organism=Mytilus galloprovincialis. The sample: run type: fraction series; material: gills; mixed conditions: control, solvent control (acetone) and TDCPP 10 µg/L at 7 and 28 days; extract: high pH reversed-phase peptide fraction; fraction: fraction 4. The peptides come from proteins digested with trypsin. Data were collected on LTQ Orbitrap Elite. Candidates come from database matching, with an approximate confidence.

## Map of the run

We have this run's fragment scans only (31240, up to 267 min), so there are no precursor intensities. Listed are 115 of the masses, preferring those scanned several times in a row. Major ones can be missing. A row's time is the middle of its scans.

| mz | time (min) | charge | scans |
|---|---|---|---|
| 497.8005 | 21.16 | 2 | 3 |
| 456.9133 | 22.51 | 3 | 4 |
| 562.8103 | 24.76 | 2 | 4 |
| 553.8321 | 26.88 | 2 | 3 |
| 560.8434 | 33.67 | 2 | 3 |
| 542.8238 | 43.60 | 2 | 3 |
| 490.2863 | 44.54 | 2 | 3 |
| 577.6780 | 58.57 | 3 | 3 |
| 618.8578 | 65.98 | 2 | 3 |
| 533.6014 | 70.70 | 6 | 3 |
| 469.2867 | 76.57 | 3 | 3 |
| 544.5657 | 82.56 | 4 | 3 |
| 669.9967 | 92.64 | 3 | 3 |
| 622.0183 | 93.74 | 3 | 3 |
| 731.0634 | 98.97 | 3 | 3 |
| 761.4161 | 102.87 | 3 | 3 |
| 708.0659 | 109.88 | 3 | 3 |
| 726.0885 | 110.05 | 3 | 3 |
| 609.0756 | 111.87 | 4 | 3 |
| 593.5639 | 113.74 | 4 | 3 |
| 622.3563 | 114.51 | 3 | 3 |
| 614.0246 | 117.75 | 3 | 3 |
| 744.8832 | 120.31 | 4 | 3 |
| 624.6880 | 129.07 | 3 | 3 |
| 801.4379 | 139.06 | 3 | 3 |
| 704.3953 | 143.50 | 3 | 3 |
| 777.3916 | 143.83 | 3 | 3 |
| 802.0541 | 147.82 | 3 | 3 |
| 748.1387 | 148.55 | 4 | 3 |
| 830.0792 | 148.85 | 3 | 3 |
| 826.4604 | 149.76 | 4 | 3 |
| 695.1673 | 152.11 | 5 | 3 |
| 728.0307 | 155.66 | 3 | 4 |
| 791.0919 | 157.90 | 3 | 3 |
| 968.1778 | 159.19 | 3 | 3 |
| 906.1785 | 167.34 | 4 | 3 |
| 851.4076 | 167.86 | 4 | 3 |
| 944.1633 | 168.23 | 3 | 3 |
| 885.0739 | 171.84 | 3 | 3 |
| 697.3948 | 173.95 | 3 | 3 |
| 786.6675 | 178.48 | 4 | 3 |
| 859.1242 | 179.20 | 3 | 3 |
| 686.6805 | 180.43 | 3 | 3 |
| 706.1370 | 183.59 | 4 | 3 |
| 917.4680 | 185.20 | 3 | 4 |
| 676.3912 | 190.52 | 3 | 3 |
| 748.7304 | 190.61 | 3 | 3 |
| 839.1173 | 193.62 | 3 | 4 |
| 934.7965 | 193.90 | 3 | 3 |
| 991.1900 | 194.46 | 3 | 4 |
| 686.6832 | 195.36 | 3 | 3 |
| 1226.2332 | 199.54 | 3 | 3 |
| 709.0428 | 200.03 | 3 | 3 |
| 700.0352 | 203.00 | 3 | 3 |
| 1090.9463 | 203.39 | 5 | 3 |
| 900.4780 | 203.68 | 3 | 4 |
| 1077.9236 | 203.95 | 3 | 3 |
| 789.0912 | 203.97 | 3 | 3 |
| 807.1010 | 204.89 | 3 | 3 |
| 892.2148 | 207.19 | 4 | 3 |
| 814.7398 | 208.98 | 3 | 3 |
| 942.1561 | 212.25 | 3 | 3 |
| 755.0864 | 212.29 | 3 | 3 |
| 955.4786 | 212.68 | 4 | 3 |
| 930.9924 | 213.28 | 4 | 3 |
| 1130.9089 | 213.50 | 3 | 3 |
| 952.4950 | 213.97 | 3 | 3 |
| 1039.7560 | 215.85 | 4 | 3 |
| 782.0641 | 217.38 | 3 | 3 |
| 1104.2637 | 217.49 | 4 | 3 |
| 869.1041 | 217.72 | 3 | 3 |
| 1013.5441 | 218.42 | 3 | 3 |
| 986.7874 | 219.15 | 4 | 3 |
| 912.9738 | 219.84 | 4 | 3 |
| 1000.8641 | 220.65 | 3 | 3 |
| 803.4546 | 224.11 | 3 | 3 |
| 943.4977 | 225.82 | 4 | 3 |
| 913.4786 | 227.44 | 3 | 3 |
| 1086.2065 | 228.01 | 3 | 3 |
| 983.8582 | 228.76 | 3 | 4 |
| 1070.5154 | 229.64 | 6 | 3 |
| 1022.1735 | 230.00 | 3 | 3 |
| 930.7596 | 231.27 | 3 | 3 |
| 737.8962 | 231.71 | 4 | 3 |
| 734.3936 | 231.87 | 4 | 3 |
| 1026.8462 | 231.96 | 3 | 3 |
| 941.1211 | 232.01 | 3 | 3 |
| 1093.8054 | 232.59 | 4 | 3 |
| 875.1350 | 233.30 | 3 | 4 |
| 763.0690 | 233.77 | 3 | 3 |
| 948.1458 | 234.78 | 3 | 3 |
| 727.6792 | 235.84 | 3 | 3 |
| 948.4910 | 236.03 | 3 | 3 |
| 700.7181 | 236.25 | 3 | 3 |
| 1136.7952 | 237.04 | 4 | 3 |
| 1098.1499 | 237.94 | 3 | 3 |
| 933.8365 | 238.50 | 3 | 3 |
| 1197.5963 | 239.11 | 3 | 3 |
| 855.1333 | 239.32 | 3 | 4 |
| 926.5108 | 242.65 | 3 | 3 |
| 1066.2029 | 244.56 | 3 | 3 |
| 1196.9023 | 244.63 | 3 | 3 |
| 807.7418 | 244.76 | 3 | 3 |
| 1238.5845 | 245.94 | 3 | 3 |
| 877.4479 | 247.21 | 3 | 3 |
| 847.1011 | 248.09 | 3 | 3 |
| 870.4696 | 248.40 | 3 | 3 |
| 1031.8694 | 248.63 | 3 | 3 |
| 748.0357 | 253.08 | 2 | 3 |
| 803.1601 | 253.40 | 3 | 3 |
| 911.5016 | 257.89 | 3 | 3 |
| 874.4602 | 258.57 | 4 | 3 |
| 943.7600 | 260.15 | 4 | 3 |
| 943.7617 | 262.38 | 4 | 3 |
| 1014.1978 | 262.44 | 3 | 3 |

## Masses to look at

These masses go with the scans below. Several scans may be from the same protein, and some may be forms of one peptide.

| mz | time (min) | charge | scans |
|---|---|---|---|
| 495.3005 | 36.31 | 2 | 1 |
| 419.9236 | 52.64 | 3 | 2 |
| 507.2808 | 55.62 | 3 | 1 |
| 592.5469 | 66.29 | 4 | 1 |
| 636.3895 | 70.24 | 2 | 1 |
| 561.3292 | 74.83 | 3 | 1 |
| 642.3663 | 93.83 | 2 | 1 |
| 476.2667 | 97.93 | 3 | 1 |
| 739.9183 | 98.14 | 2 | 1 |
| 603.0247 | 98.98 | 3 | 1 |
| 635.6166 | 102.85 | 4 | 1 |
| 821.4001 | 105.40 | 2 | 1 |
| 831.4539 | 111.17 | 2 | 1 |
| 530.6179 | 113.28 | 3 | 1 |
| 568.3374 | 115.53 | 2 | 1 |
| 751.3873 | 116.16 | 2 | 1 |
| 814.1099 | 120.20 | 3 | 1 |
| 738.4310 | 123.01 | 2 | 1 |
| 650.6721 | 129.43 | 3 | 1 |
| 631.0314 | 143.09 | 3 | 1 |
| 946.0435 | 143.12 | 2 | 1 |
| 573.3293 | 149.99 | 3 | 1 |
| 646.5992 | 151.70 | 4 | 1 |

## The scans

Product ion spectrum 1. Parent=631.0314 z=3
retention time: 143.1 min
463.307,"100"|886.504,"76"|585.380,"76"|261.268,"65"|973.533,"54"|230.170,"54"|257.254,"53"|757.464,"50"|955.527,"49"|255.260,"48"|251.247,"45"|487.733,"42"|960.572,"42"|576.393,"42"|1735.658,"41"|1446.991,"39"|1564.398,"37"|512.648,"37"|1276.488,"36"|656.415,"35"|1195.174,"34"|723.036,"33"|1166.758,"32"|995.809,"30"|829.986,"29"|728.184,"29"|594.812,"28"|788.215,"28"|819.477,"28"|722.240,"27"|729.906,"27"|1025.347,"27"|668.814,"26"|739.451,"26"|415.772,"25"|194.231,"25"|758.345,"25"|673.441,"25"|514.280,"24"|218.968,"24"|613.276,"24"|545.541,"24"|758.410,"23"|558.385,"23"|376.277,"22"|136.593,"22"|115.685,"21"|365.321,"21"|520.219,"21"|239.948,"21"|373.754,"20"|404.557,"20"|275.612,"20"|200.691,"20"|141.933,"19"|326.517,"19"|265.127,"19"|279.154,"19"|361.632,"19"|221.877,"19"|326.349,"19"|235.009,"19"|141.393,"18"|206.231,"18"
Peaks accounted for: 376.277 = y(1) +K(tmt); 463.307 = y(2) +S; 576.393 = y(3) +L; 819.477 = y(5) +NE; 585.380 = b(3) +(tmt)-LIE; 656.415 = b(4) +A; 757.464 = b(5) +T; 886.504 = b(6) +E; 973.533 = b(7) +S; 558.385 = y(3)-H2O; 739.451 = b(5)-H2O; 955.527 = b(7)-H2O; 230.170 = tag ion
Top candidate: (tmt)-LIEATESVNELSK(tmt)
Confidence in the match: 99%
Source protein: Dynein heavy chain, axonemal (MGAL_10B085544, A0A8B6FT09)

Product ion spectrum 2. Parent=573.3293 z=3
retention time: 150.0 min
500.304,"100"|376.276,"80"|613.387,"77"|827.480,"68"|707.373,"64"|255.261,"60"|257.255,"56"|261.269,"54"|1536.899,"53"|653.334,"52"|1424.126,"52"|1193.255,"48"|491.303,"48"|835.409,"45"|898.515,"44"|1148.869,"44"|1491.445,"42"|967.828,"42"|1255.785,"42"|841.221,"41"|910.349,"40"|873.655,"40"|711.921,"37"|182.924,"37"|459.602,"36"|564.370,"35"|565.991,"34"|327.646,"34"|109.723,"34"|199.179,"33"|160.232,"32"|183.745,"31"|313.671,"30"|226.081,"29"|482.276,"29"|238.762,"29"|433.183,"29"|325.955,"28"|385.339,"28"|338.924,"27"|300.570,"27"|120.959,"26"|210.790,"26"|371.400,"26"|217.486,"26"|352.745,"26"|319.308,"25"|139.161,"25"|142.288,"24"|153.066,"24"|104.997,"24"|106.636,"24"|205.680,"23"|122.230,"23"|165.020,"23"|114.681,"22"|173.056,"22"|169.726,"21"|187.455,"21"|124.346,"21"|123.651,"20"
Peaks accounted for: 376.276 = y(1) +K(tmt); 491.303 = y(2) +D; 707.373 = y(4) +SE; 500.304 = b(3) +(tmt)-AQA; 613.387 = b(4) +I; 827.480 = b(6) +VD; 898.515 = b(7) +A
Top candidate: (tmt)-AQAIVDAISEDK(tmt)
Confidence in the match: 95%
Source protein: Dynein heavy chain, axonemal (MGAL_10B085544, A0A8B6FT09)

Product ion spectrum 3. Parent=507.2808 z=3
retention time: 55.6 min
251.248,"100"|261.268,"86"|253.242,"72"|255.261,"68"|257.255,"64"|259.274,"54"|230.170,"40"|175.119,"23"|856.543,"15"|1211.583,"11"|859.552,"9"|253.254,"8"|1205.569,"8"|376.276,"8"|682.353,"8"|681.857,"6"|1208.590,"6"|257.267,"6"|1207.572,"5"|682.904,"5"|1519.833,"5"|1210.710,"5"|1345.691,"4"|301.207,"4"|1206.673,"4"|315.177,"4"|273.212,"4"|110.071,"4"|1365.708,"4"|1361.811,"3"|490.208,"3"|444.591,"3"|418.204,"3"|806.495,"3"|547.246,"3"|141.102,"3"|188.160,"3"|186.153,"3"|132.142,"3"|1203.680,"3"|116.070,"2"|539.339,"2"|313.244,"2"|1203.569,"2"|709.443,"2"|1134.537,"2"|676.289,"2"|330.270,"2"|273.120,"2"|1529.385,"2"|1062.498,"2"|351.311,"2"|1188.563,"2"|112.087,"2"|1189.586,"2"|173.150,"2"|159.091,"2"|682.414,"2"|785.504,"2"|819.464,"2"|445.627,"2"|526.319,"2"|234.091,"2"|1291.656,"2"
Peaks accounted for: 175.119 = y(1) +R; 418.204 = y(3) +QD; 547.246 = y(4) +E; 676.289 = y(5) +E; 301.207 = b(1) +(tmt)-A; 273.120 = y(2)-NH3; 273.212 = a(1); 1519.833 = p; 112.087 = imm. R-NH3; 159.091 = imm. W; 230.170 = tag ion
Top candidate: (tmt)-AWK(tmt)EEQDR
Confidence in the match: 90%
Source protein: Sperm-associated antigen 17 (MGAL_10B059837, A0A8B6EU46)

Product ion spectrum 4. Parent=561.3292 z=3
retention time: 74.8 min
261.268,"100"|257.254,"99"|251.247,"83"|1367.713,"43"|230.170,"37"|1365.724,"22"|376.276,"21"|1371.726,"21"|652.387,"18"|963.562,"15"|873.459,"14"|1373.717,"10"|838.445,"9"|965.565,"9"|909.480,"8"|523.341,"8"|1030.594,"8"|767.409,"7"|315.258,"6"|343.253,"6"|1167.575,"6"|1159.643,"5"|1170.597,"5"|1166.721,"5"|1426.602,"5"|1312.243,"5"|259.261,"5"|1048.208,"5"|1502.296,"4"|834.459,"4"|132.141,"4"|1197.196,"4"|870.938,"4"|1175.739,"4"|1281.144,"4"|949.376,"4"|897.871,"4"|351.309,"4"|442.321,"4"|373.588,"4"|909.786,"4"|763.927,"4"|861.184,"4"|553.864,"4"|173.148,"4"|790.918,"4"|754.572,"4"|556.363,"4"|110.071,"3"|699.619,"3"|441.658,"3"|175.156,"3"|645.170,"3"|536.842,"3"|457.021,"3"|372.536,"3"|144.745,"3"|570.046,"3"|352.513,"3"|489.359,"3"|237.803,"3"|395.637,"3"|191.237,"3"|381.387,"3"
Peaks accounted for: 376.276 = y(1) +K(tmt); 523.341 = y(2) +F; 652.387 = y(3) +E; 767.409 = y(4) +D; 838.445 = y(5) +A; 909.480 = y(6) +A; 1030.594 = b(6); 1159.643 = b(7) +E; 230.170 = tag ion
Top candidate: (tmt)-GK(tmt)EAADEFK(tmt)
Confidence in the match: 90%
Source protein: Translationally-controlled tumor protein homolog (TCTP, G9G141)

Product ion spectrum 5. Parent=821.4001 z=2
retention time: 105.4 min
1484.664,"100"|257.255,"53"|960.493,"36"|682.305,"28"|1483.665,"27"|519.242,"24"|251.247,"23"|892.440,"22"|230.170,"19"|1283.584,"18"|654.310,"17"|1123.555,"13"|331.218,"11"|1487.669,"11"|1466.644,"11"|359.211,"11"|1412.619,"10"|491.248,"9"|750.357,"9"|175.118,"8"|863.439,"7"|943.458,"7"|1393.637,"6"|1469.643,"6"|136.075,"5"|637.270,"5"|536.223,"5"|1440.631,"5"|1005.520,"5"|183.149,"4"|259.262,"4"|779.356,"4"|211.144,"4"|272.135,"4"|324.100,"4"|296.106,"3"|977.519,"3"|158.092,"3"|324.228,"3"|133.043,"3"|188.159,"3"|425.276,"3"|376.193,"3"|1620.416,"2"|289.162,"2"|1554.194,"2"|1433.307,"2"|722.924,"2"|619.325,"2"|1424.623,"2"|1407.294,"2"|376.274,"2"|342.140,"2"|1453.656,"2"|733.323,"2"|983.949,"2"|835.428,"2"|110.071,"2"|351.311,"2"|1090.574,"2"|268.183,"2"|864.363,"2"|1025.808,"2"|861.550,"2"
Peaks accounted for: 175.118 = y(1) +R; 289.162 = y(2) +N; 376.193 = y(3) +S; 536.223 = y(4) +C(cam); 637.270 = y(5) +T; 750.357 = y(6) +L; 863.439 = y(7) +L; 960.493 = y(8) +P; 1123.555 = y(9) +Y; 1283.584 = y(10) +C(cam); 359.211 = b(1) +(tmt)-E; 519.242 = b(2) +C(cam); 682.305 = b(3) +Y; 779.356 = b(4) +P; 892.440 = b(5) +L; 1005.520 = b(6) +L; 158.092 = y(1)-NH3; 272.135 = y(2)-NH3; 733.323 = y(6)-NH3; 943.458 = y(8)-NH3; 331.218 = a(1); 491.248 = a(2); 654.310 = a(3); 183.149 = PL-CO internal; 211.144 = PL internal; 296.106 = C(cam)Y-CO internal; 324.100 = C(cam)Y internal; 324.228 = PLL internal; 425.276 = PLLT internal; 133.043 = imm. C(cam); 136.075 = imm. Y; 230.170 = tag ion
Top candidate: (tmt)-EC(cam)YPLLTC(cam)SNR
Confidence in the match: 99%
Source protein: Uncharacterized protein (MGAL_10B075831, A0A8B6FBQ4)

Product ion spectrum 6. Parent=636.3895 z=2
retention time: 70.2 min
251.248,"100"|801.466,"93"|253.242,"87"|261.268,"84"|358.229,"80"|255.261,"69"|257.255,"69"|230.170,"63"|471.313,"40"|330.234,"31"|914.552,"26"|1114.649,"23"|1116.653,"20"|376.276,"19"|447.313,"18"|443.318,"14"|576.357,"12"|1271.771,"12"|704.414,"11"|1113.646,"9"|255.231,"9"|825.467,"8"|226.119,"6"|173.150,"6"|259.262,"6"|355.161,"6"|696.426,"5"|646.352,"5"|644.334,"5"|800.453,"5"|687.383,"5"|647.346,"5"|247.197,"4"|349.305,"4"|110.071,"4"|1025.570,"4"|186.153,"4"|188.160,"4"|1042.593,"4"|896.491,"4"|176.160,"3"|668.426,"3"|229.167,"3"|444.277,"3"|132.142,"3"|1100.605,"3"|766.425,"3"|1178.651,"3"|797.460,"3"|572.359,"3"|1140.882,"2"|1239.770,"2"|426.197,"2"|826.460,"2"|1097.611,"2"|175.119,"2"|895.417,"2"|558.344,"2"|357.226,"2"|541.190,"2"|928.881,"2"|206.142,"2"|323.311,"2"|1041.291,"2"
Peaks accounted for: 376.276 = y(1) +K(tmt); 447.313 = y(2) +A; 576.357 = y(3) +E; 704.414 = y(4) +Q; 801.466 = y(5) +P; 914.552 = y(6) +L; 358.229 = b(1) +(tmt)-Q; 471.313 = b(2) +L; 696.426 = b(4) +PQ; 825.467 = b(5) +E; 558.344 = y(3)-H2O; 687.383 = y(4)-NH3; 330.234 = a(1); 443.318 = a(2); 668.426 = a(4); 1271.771 = p; 355.161 = PQE internal; 426.197 = PQEA internal; 230.170 = tag ion
Top candidate: (tmt)-QLPQEAK(tmt)
Confidence in the match: 99%
Source protein: Dynein heavy chain, axonemal (MGAL_10B085544, A0A8B6FT09)

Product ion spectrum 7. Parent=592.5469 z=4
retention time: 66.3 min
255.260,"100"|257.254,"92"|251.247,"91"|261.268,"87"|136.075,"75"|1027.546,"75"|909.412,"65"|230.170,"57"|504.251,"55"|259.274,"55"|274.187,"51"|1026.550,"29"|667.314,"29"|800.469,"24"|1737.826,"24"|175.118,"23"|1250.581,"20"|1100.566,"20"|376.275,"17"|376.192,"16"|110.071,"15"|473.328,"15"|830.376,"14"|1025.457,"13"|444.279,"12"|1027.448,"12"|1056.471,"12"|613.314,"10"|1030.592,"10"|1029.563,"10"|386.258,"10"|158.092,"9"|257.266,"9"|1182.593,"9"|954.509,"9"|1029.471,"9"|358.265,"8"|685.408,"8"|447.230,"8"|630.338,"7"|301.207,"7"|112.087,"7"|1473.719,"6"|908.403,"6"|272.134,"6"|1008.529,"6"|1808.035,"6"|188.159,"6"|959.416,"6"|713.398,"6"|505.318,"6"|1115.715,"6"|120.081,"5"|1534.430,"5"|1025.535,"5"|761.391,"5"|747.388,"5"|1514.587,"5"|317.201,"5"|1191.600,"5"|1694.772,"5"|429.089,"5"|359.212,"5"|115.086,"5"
Peaks accounted for: 175.118 = y(1) +R; 376.192 = y(4) +SGG; 447.230 = y(5) +A; 504.251 = y(6) +G; 667.314 = y(7) +Y; 830.376 = y(8) +Y; 959.416 = y(9) +E; 1056.471 = y(10) +P; 1250.581 = y(12) +PP; 1737.826 = y(16); 359.212 = b(1) +(tmt)-E; 630.338 = b(3) +RD; 158.092 = y(1)-NH3; 272.134 = y(3)-NH3; 613.314 = b(3)-NH3; 1100.566 = b(7)-NH3; 112.087 = imm. R-NH3; 136.075 = imm. Y; 230.170 = tag ion
Top candidate: (tmt)-ERDPYARPPPEYYGASGGR
Confidence in the match: 99%
Source protein: RNA-binding protein 4 (MGAL_10B054948, A0A8B6F942)

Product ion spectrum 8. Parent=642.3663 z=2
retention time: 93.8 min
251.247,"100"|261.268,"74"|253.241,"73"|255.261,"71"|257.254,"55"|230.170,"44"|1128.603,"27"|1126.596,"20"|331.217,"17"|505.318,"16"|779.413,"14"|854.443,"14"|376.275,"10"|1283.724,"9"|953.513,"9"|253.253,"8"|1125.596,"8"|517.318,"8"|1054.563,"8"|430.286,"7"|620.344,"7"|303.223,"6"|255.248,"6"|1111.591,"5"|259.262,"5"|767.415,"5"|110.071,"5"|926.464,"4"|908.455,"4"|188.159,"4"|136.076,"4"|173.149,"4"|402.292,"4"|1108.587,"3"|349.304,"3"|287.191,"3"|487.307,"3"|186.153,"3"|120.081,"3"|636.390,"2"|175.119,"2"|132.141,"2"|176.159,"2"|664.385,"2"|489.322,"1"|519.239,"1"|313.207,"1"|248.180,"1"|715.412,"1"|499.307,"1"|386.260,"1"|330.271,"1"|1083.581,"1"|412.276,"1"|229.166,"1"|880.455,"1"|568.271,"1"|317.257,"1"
Peaks accounted for: 376.275 = y(1) +K(tmt); 505.318 = y(2) +E; 620.344 = y(3) +D; 767.415 = y(4) +F; 854.443 = y(5) +S; 953.513 = y(6) +V; 331.217 = b(1) +(tmt)-T; 430.286 = b(2) +V; 517.318 = b(3) +S; 664.385 = b(4) +F; 779.413 = b(5) +D; 908.455 = b(6) +E; 487.307 = y(2)-H2O; 412.276 = b(2)-H2O; 499.307 = b(3)-H2O; 303.223 = a(1); 402.292 = a(2); 489.322 = a(3); 636.390 = a(4); 880.455 = a(6); 1283.724 = p; 120.081 = imm. F; 230.170 = tag ion
Top candidate: (tmt)-TVSFDEK(tmt)
Confidence in the match: 99%
Source protein: Dynein heavy chain, axonemal (MGAL_10B085544, A0A8B6FT09)

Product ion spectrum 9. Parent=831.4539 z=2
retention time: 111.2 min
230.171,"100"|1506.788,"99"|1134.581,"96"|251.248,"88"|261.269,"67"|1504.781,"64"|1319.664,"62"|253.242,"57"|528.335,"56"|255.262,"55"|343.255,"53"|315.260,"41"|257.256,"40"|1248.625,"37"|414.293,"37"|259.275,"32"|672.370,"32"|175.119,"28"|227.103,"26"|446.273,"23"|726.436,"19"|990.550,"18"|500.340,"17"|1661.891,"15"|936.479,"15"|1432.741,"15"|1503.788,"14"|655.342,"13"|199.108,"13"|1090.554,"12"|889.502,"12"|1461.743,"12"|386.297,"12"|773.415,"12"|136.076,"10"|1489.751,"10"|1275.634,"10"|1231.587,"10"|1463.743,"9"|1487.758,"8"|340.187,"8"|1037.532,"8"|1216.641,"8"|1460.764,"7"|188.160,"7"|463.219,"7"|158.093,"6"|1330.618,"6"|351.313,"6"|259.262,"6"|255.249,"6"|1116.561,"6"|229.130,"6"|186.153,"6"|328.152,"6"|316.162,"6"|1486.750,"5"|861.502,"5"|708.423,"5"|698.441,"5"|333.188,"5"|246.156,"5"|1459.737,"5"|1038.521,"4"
Peaks accounted for: 175.119 = y(1) +R; 246.156 = y(2) +A; 333.188 = y(3) +S; 446.273 = y(4) +I; 672.370 = y(6) +PE; 773.415 = y(7) +T; 936.479 = y(8) +Y; 1037.532 = y(9) +T; 1134.581 = y(10) +P; 1248.625 = y(11) +N; 1319.664 = y(12) +A; 343.255 = b(1) +(tmt)-L; 414.293 = b(2) +A; 528.335 = b(3) +N; 726.436 = b(5) +PT; 889.502 = b(6) +Y; 990.550 = b(7) +T; 1216.641 = b(9) +PE; 158.093 = y(1)-NH3; 229.130 = y(2)-NH3; 316.162 = y(3)-NH3; 655.342 = y(6)-NH3; 1116.561 = y(10)-H2O; 1231.587 = y(11)-NH3; 708.423 = b(5)-H2O; 315.260 = a(1); 386.297 = a(2); 500.340 = a(3); 698.441 = a(5); 861.502 = a(6); 199.108 = PT internal; 227.103 = PE internal; 328.152 = TPE internal; 340.187 = PEI internal; 463.219 = PTYT internal; 136.076 = imm. Y; 230.171 = tag ion
Top candidate: (tmt)-LANPTYTPEISAR
Confidence in the match: 99%
Source protein: Dynein heavy chain, axonemal (MGAL_10B085544, A0A8B6FT09)

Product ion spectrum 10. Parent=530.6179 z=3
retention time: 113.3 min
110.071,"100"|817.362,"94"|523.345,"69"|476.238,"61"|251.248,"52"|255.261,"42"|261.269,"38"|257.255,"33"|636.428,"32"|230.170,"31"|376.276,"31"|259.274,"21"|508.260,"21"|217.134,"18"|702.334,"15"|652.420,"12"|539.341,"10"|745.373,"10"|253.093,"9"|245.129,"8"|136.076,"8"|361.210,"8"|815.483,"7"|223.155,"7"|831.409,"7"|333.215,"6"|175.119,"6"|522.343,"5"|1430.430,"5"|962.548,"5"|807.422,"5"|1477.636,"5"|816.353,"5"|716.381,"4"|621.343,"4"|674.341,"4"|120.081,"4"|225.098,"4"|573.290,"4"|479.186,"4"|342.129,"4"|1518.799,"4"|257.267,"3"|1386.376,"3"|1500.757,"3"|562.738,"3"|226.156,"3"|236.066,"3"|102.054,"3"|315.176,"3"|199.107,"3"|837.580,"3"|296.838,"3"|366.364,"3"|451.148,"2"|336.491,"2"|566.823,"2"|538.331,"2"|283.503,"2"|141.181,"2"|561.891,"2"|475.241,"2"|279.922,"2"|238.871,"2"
Peaks accounted for: 376.276 = y(1) +K(tmt); 523.345 = y(2) +F; 636.428 = y(3) +L; 361.210 = b(1) +(tmt)-M; 476.238 = b(2) +D; 573.290 = b(3) +P; 702.334 = b(4) +E; 817.362 = b(5) +D; 333.215 = a(1); 674.341 = a(4); 225.098 = DH-CO internal; 253.093 = DH internal; 342.129 = DPE internal; 479.186 = PEDH internal; 102.054 = imm. E; 110.071 = imm. H; 120.081 = imm. F; 230.170 = tag ion
Top candidate: (tmt)-MDPEDHLFK(tmt)
Confidence in the match: 99%
Source protein: Dynein heavy chain, axonemal (MGAL_10B085544, A0A8B6FT09)

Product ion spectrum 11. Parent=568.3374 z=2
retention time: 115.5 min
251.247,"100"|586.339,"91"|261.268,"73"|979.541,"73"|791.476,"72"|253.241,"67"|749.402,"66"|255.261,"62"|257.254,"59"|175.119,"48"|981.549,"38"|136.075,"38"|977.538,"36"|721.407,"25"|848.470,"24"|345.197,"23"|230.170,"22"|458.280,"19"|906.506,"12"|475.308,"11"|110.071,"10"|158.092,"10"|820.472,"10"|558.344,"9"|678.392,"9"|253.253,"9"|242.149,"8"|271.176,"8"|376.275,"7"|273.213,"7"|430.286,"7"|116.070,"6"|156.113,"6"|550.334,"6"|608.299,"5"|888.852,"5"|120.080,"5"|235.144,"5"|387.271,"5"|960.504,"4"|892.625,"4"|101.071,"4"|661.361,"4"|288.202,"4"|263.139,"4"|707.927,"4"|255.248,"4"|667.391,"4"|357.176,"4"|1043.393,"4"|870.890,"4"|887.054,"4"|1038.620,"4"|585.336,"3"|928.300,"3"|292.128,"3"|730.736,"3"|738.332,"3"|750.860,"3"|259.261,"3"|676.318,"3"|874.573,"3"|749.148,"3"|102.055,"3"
Peaks accounted for: 175.119 = y(1) +R; 288.202 = y(2) +L; 387.271 = y(3) +V; 550.334 = y(4) +Y; 678.392 = y(5) +Q; 791.476 = y(6) +L; 345.197 = b(1) +(tmt)-D; 458.280 = b(2) +L; 586.339 = b(3) +Q; 749.402 = b(4) +Y; 848.470 = b(5) +V; 158.092 = y(1)-NH3; 271.176 = y(2)-NH3; 661.361 = y(5)-NH3; 430.286 = a(2); 558.344 = a(3); 721.407 = a(4); 820.472 = a(5); 101.071 = imm. Q; 136.075 = imm. Y; 230.170 = tag ion
Top candidate: (tmt)-DLQYVLR
Confidence in the match: 99%
Source protein: Sperm-associated antigen 17 (MGAL_10B059837, A0A8B6EU46)

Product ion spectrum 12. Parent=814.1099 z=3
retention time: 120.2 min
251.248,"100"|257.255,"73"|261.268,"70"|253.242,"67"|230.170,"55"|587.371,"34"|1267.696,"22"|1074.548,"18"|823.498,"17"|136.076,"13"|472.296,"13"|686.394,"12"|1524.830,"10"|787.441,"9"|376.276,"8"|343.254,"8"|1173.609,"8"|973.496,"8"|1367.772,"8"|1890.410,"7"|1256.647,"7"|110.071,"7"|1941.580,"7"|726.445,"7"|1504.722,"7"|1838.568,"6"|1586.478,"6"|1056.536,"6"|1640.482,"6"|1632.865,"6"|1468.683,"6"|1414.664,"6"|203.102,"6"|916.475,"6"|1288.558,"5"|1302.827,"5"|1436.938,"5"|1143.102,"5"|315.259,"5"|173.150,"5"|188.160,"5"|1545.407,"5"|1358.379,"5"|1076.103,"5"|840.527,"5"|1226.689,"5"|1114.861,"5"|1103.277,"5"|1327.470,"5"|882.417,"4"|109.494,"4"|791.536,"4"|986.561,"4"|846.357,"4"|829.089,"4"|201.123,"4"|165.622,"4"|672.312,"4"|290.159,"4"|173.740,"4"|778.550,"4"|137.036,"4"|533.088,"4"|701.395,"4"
Peaks accounted for: 376.276 = y(1) +K(tmt); 587.371 = y(3) +PN; 840.527 = y(5) +PR; 1267.696 = y(8) +TYY; 1524.830 = y(11) +GTV; 343.254 = b(1) +(tmt)-L; 472.296 = b(2) +E; 686.394 = b(4) +VD; 787.441 = b(5) +T; 916.475 = b(6) +E; 973.496 = b(7) +G; 1074.548 = b(8) +T; 1173.609 = b(9) +V; 726.445 = y(4)-NH3; 823.498 = y(5)-NH3; 986.561 = y(6)-NH3; 1056.536 = b(8)-H2O; 1256.647 = b(10)-H2O; 315.259 = a(1); 136.076 = imm. Y; 230.170 = tag ion
Top candidate: (tmt)-LEVDTEGTVTYYPRPNK(tmt)
Confidence in the match: 99%
Source protein: Sperm-associated antigen 17 (MGAL_10B059837, A0A8B6EU46)

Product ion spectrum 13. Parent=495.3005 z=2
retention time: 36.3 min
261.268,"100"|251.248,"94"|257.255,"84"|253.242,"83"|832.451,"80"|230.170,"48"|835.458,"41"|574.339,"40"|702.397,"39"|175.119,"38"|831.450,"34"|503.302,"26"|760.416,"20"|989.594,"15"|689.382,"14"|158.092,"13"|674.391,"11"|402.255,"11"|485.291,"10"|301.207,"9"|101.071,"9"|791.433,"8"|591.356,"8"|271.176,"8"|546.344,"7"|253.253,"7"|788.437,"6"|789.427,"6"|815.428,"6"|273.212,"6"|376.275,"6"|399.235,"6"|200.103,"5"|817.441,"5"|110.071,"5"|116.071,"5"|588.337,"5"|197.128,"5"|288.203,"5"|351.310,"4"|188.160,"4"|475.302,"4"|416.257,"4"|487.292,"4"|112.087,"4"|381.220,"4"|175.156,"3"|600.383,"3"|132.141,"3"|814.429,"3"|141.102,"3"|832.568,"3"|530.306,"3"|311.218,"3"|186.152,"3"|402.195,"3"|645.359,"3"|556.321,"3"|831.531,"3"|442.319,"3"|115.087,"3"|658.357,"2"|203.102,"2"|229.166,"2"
Peaks accounted for: 175.119 = y(1) +R; 288.203 = y(2) +I; 416.257 = y(3) +Q; 301.207 = b(1) +(tmt)-A; 402.255 = b(2) +T; 503.302 = b(3) +T; 574.339 = b(4) +A; 702.397 = b(5) +Q; 158.092 = y(1)-NH3; 271.176 = y(2)-NH3; 399.235 = y(3)-NH3; 485.291 = b(3)-H2O; 273.212 = a(1); 475.302 = a(3); 546.344 = a(4); 989.594 = p; 402.195 = TTAQ internal; 101.071 = imm. Q; 112.087 = imm. R-NH3; 230.170 = tag ion
Top candidate: (tmt)-ATTAQIR
Confidence in the match: 99%
Source protein: non-specific serine/threonine protein kinase (MGAL_10B087898, A0A8B6FYR4)

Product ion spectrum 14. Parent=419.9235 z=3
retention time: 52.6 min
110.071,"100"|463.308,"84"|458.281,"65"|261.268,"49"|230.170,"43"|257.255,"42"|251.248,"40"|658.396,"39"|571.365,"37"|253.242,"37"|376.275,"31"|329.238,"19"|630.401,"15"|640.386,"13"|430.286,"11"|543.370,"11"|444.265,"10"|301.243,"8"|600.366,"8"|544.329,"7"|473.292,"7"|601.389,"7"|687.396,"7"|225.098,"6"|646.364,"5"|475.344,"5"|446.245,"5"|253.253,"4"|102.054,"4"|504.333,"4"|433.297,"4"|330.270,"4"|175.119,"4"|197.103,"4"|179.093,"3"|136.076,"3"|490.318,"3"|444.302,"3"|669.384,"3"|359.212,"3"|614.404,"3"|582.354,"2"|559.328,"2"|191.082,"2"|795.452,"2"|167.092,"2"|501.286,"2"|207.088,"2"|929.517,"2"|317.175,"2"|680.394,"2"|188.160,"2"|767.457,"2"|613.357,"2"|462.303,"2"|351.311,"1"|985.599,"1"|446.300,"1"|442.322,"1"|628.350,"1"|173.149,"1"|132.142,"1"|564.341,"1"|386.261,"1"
Peaks accounted for: 376.275 = y(1) +K(tmt); 463.308 = y(2) +S; 600.366 = y(3) +H; 687.396 = y(4) +S; 929.517 = y(6) +EL; 329.238 = b(1) +(tmt)-V; 458.281 = b(2) +E; 571.365 = b(3) +L; 658.396 = b(4) +S; 795.452 = b(5) +H; 582.354 = y(3)-H2O; 669.384 = y(4)-H2O; 640.386 = b(4)-H2O; 301.243 = a(1); 430.286 = a(2); 543.370 = a(3); 630.401 = a(4); 767.457 = a(5); 197.103 = SH-CO internal; 207.088 = SH-H2O internal; 225.098 = SH internal; 102.054 = imm. E; 110.071 = imm. H; 230.170 = tag ion
Top candidate: (tmt)-VELSHSK(tmt)
Confidence in the match: 95%
Source protein: RNA-binding protein 4 (MGAL_10B054948, A0A8B6F942)

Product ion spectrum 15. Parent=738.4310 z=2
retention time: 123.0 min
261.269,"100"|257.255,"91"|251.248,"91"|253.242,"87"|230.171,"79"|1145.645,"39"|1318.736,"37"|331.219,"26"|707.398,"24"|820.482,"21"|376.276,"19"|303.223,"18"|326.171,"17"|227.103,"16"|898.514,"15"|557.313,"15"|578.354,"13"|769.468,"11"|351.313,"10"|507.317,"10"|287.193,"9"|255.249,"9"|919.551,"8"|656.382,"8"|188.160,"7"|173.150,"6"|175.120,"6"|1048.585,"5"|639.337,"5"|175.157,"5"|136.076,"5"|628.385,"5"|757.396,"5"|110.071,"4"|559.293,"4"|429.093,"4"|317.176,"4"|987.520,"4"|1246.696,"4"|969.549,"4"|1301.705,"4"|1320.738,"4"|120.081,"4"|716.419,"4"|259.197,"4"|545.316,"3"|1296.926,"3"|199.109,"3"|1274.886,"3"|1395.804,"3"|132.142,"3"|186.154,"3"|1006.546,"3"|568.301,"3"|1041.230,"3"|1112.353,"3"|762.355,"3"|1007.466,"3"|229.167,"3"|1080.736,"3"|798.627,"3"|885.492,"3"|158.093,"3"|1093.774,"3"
Peaks accounted for: 376.276 = y(1) +K(tmt); 507.317 = y(2) +M; 578.354 = y(3) +A; 707.398 = y(4) +E; 820.482 = y(5) +I; 919.551 = y(6) +V; 1048.585 = y(7) +E; 1145.645 = y(8) +P; 331.219 = b(1) +(tmt)-T; 557.313 = b(3) +PE; 656.382 = b(4) +V; 769.468 = b(5) +I; 898.514 = b(6) +E; 969.549 = b(7) +A; 303.223 = a(1); 628.385 = a(4); 326.171 = PEV internal; 568.301 = PEVIE internal; 639.337 = PEVIEA internal; 230.171 = tag ion
Top candidate: (tmt)-TPEVIEAMK(tmt)
Confidence in the match: 99%
Source protein: Protein-L-isoaspartate O-methyltransferase (MGAL_10B071186, A0A8B6E3N1)

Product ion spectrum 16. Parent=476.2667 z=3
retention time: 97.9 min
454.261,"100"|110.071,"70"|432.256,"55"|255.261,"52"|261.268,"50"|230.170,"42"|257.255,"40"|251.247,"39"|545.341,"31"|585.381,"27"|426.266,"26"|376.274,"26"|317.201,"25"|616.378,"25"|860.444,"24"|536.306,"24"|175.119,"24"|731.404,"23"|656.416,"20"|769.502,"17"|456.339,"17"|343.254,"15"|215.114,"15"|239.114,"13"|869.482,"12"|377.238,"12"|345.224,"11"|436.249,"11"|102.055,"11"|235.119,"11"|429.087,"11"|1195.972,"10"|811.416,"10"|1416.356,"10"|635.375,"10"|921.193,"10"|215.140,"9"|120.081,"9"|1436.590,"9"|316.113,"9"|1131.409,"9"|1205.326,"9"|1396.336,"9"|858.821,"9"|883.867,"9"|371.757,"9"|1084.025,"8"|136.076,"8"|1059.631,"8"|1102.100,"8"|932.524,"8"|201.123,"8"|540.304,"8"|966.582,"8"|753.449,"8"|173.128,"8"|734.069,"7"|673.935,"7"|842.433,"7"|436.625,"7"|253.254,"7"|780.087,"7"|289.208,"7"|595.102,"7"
Peaks accounted for: 175.119 = y(1) +R; 345.224 = y(3) +LG; 432.256 = y(4) +S; 545.341 = y(5) +L; 616.378 = y(6) +A; 731.404 = y(7) +D; 860.444 = y(8) +E; 317.201 = b(1) +(tmt)-S; 454.261 = b(2) +H; 811.416 = b(5) +LED; 215.114 = y(2)-NH3; 842.433 = y(8)-H2O; 436.249 = b(2)-H2O; 289.208 = a(1); 426.266 = a(2); 173.128 = LS-CO internal; 201.123 = LS internal; 316.113 = EDA internal; 102.055 = imm. E; 110.071 = imm. H; 230.170 = tag ion
Top candidate: (tmt)-SHLEDALSLGR
Confidence in the match: 99%
Source protein: Dynein heavy chain, axonemal (MGAL_10B085544, A0A8B6FT09)

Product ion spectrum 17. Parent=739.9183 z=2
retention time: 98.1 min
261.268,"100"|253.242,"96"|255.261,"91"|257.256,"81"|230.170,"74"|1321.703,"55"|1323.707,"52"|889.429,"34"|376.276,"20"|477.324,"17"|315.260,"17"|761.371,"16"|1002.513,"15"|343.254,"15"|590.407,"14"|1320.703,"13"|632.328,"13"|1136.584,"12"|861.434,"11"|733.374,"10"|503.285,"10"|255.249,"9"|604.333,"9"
Peaks accounted for: 376.276 = y(1) +K(tmt); 477.324 = y(2) +T; 590.407 = y(3) +L; 1136.584 = y(7); 343.254 = b(1) +(tmt)-L; 503.285 = b(2) +C(cam); 632.328 = b(3) +E; 761.371 = b(4) +E; 889.429 = b(5) +Q; 1002.513 = b(6) +L; 315.260 = a(1); 604.333 = a(3); 733.374 = a(4); 861.434 = a(5); 230.170 = tag ion
Top candidate: (tmt)-LC(cam)EEQLTK(tmt)
Confidence in the match: 99%
Source protein: Dynein heavy chain, axonemal (MGAL_10B085544, A0A8B6FT09)

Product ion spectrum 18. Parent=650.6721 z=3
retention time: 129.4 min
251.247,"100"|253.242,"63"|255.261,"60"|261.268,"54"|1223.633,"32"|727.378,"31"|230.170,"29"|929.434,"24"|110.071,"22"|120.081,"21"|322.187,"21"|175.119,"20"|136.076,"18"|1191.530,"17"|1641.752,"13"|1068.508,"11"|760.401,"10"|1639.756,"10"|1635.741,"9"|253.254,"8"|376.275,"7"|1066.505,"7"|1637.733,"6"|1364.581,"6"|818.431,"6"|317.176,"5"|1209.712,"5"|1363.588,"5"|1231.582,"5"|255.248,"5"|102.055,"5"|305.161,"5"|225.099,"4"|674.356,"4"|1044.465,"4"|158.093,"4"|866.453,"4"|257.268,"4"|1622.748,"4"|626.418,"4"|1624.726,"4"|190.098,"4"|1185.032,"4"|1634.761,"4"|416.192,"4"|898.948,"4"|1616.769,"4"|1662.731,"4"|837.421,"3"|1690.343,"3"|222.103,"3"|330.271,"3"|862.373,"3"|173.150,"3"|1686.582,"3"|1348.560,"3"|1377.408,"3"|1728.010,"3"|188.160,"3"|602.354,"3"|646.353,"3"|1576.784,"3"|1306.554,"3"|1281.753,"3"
Peaks accounted for: 175.119 = y(1) +R; 322.187 = y(2) +F; 727.378 = y(5) +YLE; 929.434 = y(7) +SD; 1044.465 = y(8) +D; 1191.530 = y(9) +F; 1306.554 = y(10) +D; 1363.588 = y(11) +G; 1223.633 = b(7); 158.093 = y(1)-NH3; 305.161 = y(2)-NH3; 102.055 = imm. E; 120.081 = imm. F; 136.076 = imm. Y; 230.170 = tag ion; 1364.581 = y(11) iso1
Top candidate: (tmt)-K(tmt)GDFDSDYLEFR
Confidence in the match: 99%
Source protein: Dynein heavy chain, axonemal (MGAL_10B085544, A0A8B6FT09)

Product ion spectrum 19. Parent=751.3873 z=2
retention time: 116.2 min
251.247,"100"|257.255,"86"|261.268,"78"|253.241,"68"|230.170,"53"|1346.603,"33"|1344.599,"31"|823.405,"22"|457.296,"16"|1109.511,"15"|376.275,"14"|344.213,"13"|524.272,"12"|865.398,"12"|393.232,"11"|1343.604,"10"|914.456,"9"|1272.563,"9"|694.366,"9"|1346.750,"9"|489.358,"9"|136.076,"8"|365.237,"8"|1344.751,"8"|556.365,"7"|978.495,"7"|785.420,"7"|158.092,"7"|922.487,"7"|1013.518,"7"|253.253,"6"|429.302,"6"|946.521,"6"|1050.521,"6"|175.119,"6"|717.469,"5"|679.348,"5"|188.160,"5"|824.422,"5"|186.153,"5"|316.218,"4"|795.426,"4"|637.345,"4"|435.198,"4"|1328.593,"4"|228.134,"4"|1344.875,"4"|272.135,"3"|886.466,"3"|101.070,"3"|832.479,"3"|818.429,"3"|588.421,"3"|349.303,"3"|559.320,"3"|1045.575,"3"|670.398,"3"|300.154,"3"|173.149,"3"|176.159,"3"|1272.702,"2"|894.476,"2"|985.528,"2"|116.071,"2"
Peaks accounted for: 175.119 = y(1) +R; 679.348 = y(6); 978.495 = y(9) +IGE; 393.232 = b(1) +(tmt)-Y; 524.272 = b(2) +M; 922.487 = b(6); 158.092 = y(1)-NH3; 272.135 = y(3)-NH3; 435.198 = y(4)-NH3; 365.237 = a(1); 101.070 = imm. Q; 136.076 = imm. Y; 230.170 = tag ion
Top candidate: (tmt)-YMIGEVQYGGR
Confidence in the match: 80%
Next best: (tmt)-YMLGEVQYGGR 10%
Source protein: Dynein heavy chain, axonemal (MGAL_10B085544, A0A8B6FT09)

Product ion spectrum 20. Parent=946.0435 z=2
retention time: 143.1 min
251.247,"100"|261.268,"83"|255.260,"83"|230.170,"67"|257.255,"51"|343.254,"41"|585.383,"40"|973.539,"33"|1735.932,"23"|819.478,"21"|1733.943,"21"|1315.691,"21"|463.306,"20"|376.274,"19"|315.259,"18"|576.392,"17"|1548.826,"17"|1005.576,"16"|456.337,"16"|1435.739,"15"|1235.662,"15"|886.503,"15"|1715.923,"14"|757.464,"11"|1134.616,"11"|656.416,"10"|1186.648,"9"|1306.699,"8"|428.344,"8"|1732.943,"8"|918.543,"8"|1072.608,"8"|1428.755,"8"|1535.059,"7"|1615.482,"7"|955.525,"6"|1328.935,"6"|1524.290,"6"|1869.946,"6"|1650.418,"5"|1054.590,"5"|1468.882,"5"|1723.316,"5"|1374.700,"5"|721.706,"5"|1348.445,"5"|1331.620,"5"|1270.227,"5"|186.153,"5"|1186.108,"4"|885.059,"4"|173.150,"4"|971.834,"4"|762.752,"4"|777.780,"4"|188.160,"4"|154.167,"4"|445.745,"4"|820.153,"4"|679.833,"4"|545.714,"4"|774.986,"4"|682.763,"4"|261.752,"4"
The same neutral mass as scan 1, at another charge and at about the same time. Shared peaks include scan 1's b(4), b(5), b(6), b(7), y(1), y(2), y(3) and y(5).
Peaks accounted for: 376.274 = y(1) +K(tmt); 463.306 = y(2) +S; 576.392 = y(3) +L; 819.478 = y(5) +NE; 918.543 = y(6) +V; 1005.576 = y(7) +S; 1134.616 = y(8) +E; 1235.662 = y(9) +T; 1306.699 = y(10) +A; 1435.739 = y(11) +E; 1548.826 = y(12) +I; 343.254 = b(1) +(tmt)-L; 456.337 = b(2) +I; 585.383 = b(3) +E; 656.416 = b(4) +A; 757.464 = b(5) +T; 886.503 = b(6) +E; 973.539 = b(7) +S; 1072.608 = b(8) +V; 1186.648 = b(9) +N; 1315.691 = b(10) +E; 955.525 = b(7)-H2O; 1054.590 = b(8)-H2O; 315.259 = a(1); 428.344 = a(2); 230.170 = tag ion
Top candidate: (tmt)-LIEATESVNELSK(tmt)
Confidence in the match: 99%
Source protein: Dynein heavy chain, axonemal (MGAL_10B085544, A0A8B6FT09)

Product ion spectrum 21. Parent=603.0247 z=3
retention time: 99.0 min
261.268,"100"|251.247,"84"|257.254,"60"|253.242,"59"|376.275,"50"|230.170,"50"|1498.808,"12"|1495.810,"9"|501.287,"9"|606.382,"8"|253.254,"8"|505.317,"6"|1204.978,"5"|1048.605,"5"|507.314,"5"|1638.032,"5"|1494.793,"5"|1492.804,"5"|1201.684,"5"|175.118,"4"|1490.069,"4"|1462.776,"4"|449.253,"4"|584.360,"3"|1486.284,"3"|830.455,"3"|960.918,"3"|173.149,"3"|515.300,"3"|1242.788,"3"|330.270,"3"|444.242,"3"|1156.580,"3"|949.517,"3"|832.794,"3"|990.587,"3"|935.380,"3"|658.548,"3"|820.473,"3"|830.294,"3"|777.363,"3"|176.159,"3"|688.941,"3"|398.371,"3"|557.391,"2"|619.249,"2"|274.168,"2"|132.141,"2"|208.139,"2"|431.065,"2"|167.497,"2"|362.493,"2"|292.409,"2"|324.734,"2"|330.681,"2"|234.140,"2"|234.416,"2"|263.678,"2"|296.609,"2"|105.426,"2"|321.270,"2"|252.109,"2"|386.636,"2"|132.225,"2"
Peaks accounted for: 376.275 = y(1) +K(tmt); 507.314 = y(2) +M; 606.382 = y(3) +V; 820.473 = y(5) +VD; 949.517 = y(6) +E; 501.287 = b(3) +(tmt)-VGD; 1201.684 = b(7); 230.170 = tag ion
Top candidate: (tmt)-VGDK(tmt)EVDVMK(tmt)
Confidence in the match: 85%
Source protein: Dynein heavy chain, axonemal (MGAL_10B085544, A0A8B6FT09)

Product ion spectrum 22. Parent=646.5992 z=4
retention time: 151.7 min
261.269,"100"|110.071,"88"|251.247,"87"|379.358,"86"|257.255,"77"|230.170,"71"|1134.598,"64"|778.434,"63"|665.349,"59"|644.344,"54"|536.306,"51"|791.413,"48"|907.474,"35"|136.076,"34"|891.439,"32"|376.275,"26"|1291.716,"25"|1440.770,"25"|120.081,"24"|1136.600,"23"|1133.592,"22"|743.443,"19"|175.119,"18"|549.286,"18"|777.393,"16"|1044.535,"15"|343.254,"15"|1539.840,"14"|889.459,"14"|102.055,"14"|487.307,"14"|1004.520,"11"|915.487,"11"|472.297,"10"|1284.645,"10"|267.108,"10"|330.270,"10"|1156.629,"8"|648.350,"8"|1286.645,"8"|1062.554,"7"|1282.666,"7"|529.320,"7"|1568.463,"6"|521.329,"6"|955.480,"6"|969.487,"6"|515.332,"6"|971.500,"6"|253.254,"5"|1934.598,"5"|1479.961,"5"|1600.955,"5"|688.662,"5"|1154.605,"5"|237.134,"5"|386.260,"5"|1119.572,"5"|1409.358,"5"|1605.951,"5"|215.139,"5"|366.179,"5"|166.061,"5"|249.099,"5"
Peaks accounted for: 376.275 = y(1) +K(tmt); 536.306 = y(2) +C(cam); 665.349 = y(3) +E; 778.434 = y(4) +L; 907.474 = y(5) +E; 1044.535 = y(6) +H; 343.254 = b(1) +(tmt)-I; 472.297 = b(2) +E; 529.320 = b(3) +G; 644.344 = b(4) +D; 791.413 = b(5) +F; 1440.770 = b(8) +YK(tmt)E; 1539.840 = b(9) +V; 889.459 = y(5)-H2O; 366.179 = EVH internal; 102.055 = imm. E; 110.071 = imm. H; 120.081 = imm. F; 136.076 = imm. Y; 230.170 = tag ion
Top candidate: (tmt)-IEGDFYK(tmt)EVHELEC(cam)K(tmt)
Confidence in the match: 99%
Source protein: Nucleosome assembly protein 1-like 1 (MGAL_10B091183, A0A8B6DP34)

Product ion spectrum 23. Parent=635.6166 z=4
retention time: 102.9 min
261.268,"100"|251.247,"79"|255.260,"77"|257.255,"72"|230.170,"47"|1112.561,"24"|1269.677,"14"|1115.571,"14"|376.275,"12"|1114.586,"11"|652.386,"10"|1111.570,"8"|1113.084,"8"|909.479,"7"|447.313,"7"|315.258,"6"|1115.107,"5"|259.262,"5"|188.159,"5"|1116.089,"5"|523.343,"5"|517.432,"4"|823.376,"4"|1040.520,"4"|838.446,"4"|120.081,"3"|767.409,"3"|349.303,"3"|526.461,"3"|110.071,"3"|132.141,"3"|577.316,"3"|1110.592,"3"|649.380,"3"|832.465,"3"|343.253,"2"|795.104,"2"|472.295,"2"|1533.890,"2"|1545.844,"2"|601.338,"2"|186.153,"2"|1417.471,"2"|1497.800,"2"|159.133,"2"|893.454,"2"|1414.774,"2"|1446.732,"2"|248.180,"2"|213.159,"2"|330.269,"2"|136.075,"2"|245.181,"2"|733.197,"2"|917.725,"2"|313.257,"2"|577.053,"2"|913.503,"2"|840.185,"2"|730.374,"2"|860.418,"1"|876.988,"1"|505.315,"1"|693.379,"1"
Against scan 4, the neutral mass is about 857.47 Da heavier. Shared peaks include scan 4's y(1), y(2), y(3), y(4), y(5) and y(6).
Peaks accounted for: 376.275 = y(1) +K(tmt); 523.343 = y(2) +F; 652.386 = y(3) +E; 767.409 = y(4) +D; 838.446 = y(5) +A; 909.479 = y(6) +A; 343.253 = b(1) +(tmt)-I; 472.295 = b(2) +E; 601.338 = b(3) +E; 730.374 = b(4) +E; 315.258 = a(1); 120.081 = imm. F; 230.170 = tag ion
Top candidate: (tmt)-IEEEK(tmt)GK(tmt)EAADEFK(tmt)
Confidence in the match: 90%
Source protein: Translationally-controlled tumor protein homolog (TCTP, G9G141)

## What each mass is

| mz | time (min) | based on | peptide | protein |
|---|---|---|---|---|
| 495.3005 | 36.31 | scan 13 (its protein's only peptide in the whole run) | (tmt)-ATTAQIR | non-specific serine/threonine protein kinase (A0A8B6FYR4) (rests on one peptide) |
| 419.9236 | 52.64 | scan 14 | (tmt)-VELSHSK(tmt) | RNA-binding protein 4 (A0A8B6F942) |
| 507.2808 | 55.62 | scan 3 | (tmt)-AWK(tmt)EEQDR | Sperm-associated antigen 17 (A0A8B6EU46) |
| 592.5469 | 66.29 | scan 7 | (tmt)-ERDPYARPPPEYYGASGGR | RNA-binding protein 4 (A0A8B6F942) |
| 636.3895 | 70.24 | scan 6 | (tmt)-QLPQEAK(tmt) | Dynein heavy chain, axonemal (A0A8B6FT09) |
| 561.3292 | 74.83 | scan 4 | (tmt)-GK(tmt)EAADEFK(tmt) | TCTP |
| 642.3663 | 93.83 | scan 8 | (tmt)-TVSFDEK(tmt) | Dynein heavy chain, axonemal (A0A8B6FT09) |
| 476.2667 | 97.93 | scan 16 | (tmt)-SHLEDALSLGR | Dynein heavy chain, axonemal (A0A8B6FT09) |
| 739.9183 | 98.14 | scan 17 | (tmt)-LC(cam)EEQLTK(tmt) | Dynein heavy chain, axonemal (A0A8B6FT09) |
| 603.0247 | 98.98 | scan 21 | (tmt)-VGDK(tmt)EVDVMK(tmt) | Dynein heavy chain, axonemal (A0A8B6FT09) |
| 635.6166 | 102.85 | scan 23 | (tmt)-IEEEK(tmt)GK(tmt)EAADEFK(tmt) | TCTP |
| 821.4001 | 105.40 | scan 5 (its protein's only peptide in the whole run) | (tmt)-EC(cam)YPLLTC(cam)SNR | Uncharacterized protein (A0A8B6FBQ4) (rests on one peptide) |
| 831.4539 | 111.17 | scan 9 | (tmt)-LANPTYTPEISAR | Dynein heavy chain, axonemal (A0A8B6FT09) |
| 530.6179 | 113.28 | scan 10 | (tmt)-MDPEDHLFK(tmt) | Dynein heavy chain, axonemal (A0A8B6FT09) |
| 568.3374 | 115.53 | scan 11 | (tmt)-DLQYVLR | Sperm-associated antigen 17 (A0A8B6EU46) |
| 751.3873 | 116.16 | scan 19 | (tmt)-YMIGEVQYGGR (I or L uncertain) | Dynein heavy chain, axonemal (A0A8B6FT09) |
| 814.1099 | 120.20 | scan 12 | (tmt)-LEVDTEGTVTYYPRPNK(tmt) | Sperm-associated antigen 17 (A0A8B6EU46) |
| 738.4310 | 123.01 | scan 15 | (tmt)-TPEVIEAMK(tmt) | Protein-L-isoaspartate O-methyltransferase (A0A8B6E3N1) |
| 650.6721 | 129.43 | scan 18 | (tmt)-K(tmt)GDFDSDYLEFR | Dynein heavy chain, axonemal (A0A8B6FT09) |
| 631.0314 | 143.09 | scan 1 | (tmt)-LIEATESVNELSK(tmt) | Dynein heavy chain, axonemal (A0A8B6FT09) |
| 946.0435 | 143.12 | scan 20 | (tmt)-LIEATESVNELSK(tmt) | Dynein heavy chain, axonemal (A0A8B6FT09) |
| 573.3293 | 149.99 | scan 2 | (tmt)-AQAIVDAISEDK(tmt) | Dynein heavy chain, axonemal (A0A8B6FT09) |
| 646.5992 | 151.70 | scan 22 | (tmt)-IEGDFYK(tmt)EVHELEC(cam)K(tmt) | Nucleosome assembly protein 1-like 1 (A0A8B6DP34) |

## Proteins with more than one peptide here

- Scans 1, 2, 6, 8, 9, 10, 16, 17, 18, 19, 20 and 21: 11 peptides of Dynein heavy chain, axonemal (MGAL_10B085544, A0A8B6FT09). These scans cover residues 589-600, 1660-1666, 1764-1770, 2153-2160, 2617-2625, 3219-3231, 3275-3286, 3644-3654, 3688-3697, 3707-3719 and 4253-4263 of its 4635 residues.
- Scans 3, 11 and 12: 3 peptides of Sperm-associated antigen 17 (MGAL_10B059837, A0A8B6EU46). These scans cover residues 971-978, 1556-1572 and 1582-1588 of its 2310 residues.
- Scans 4 and 23: 2 peptides of Translationally-controlled tumor protein homolog (TCTP, G9G141). These scans cover residues 101-114 of its 171 residues.
- Scans 7 and 14: 2 peptides of RNA-binding protein 4 (MGAL_10B054948, A0A8B6F942). These scans cover residues 79-85 and 188-206 of its 255 residues.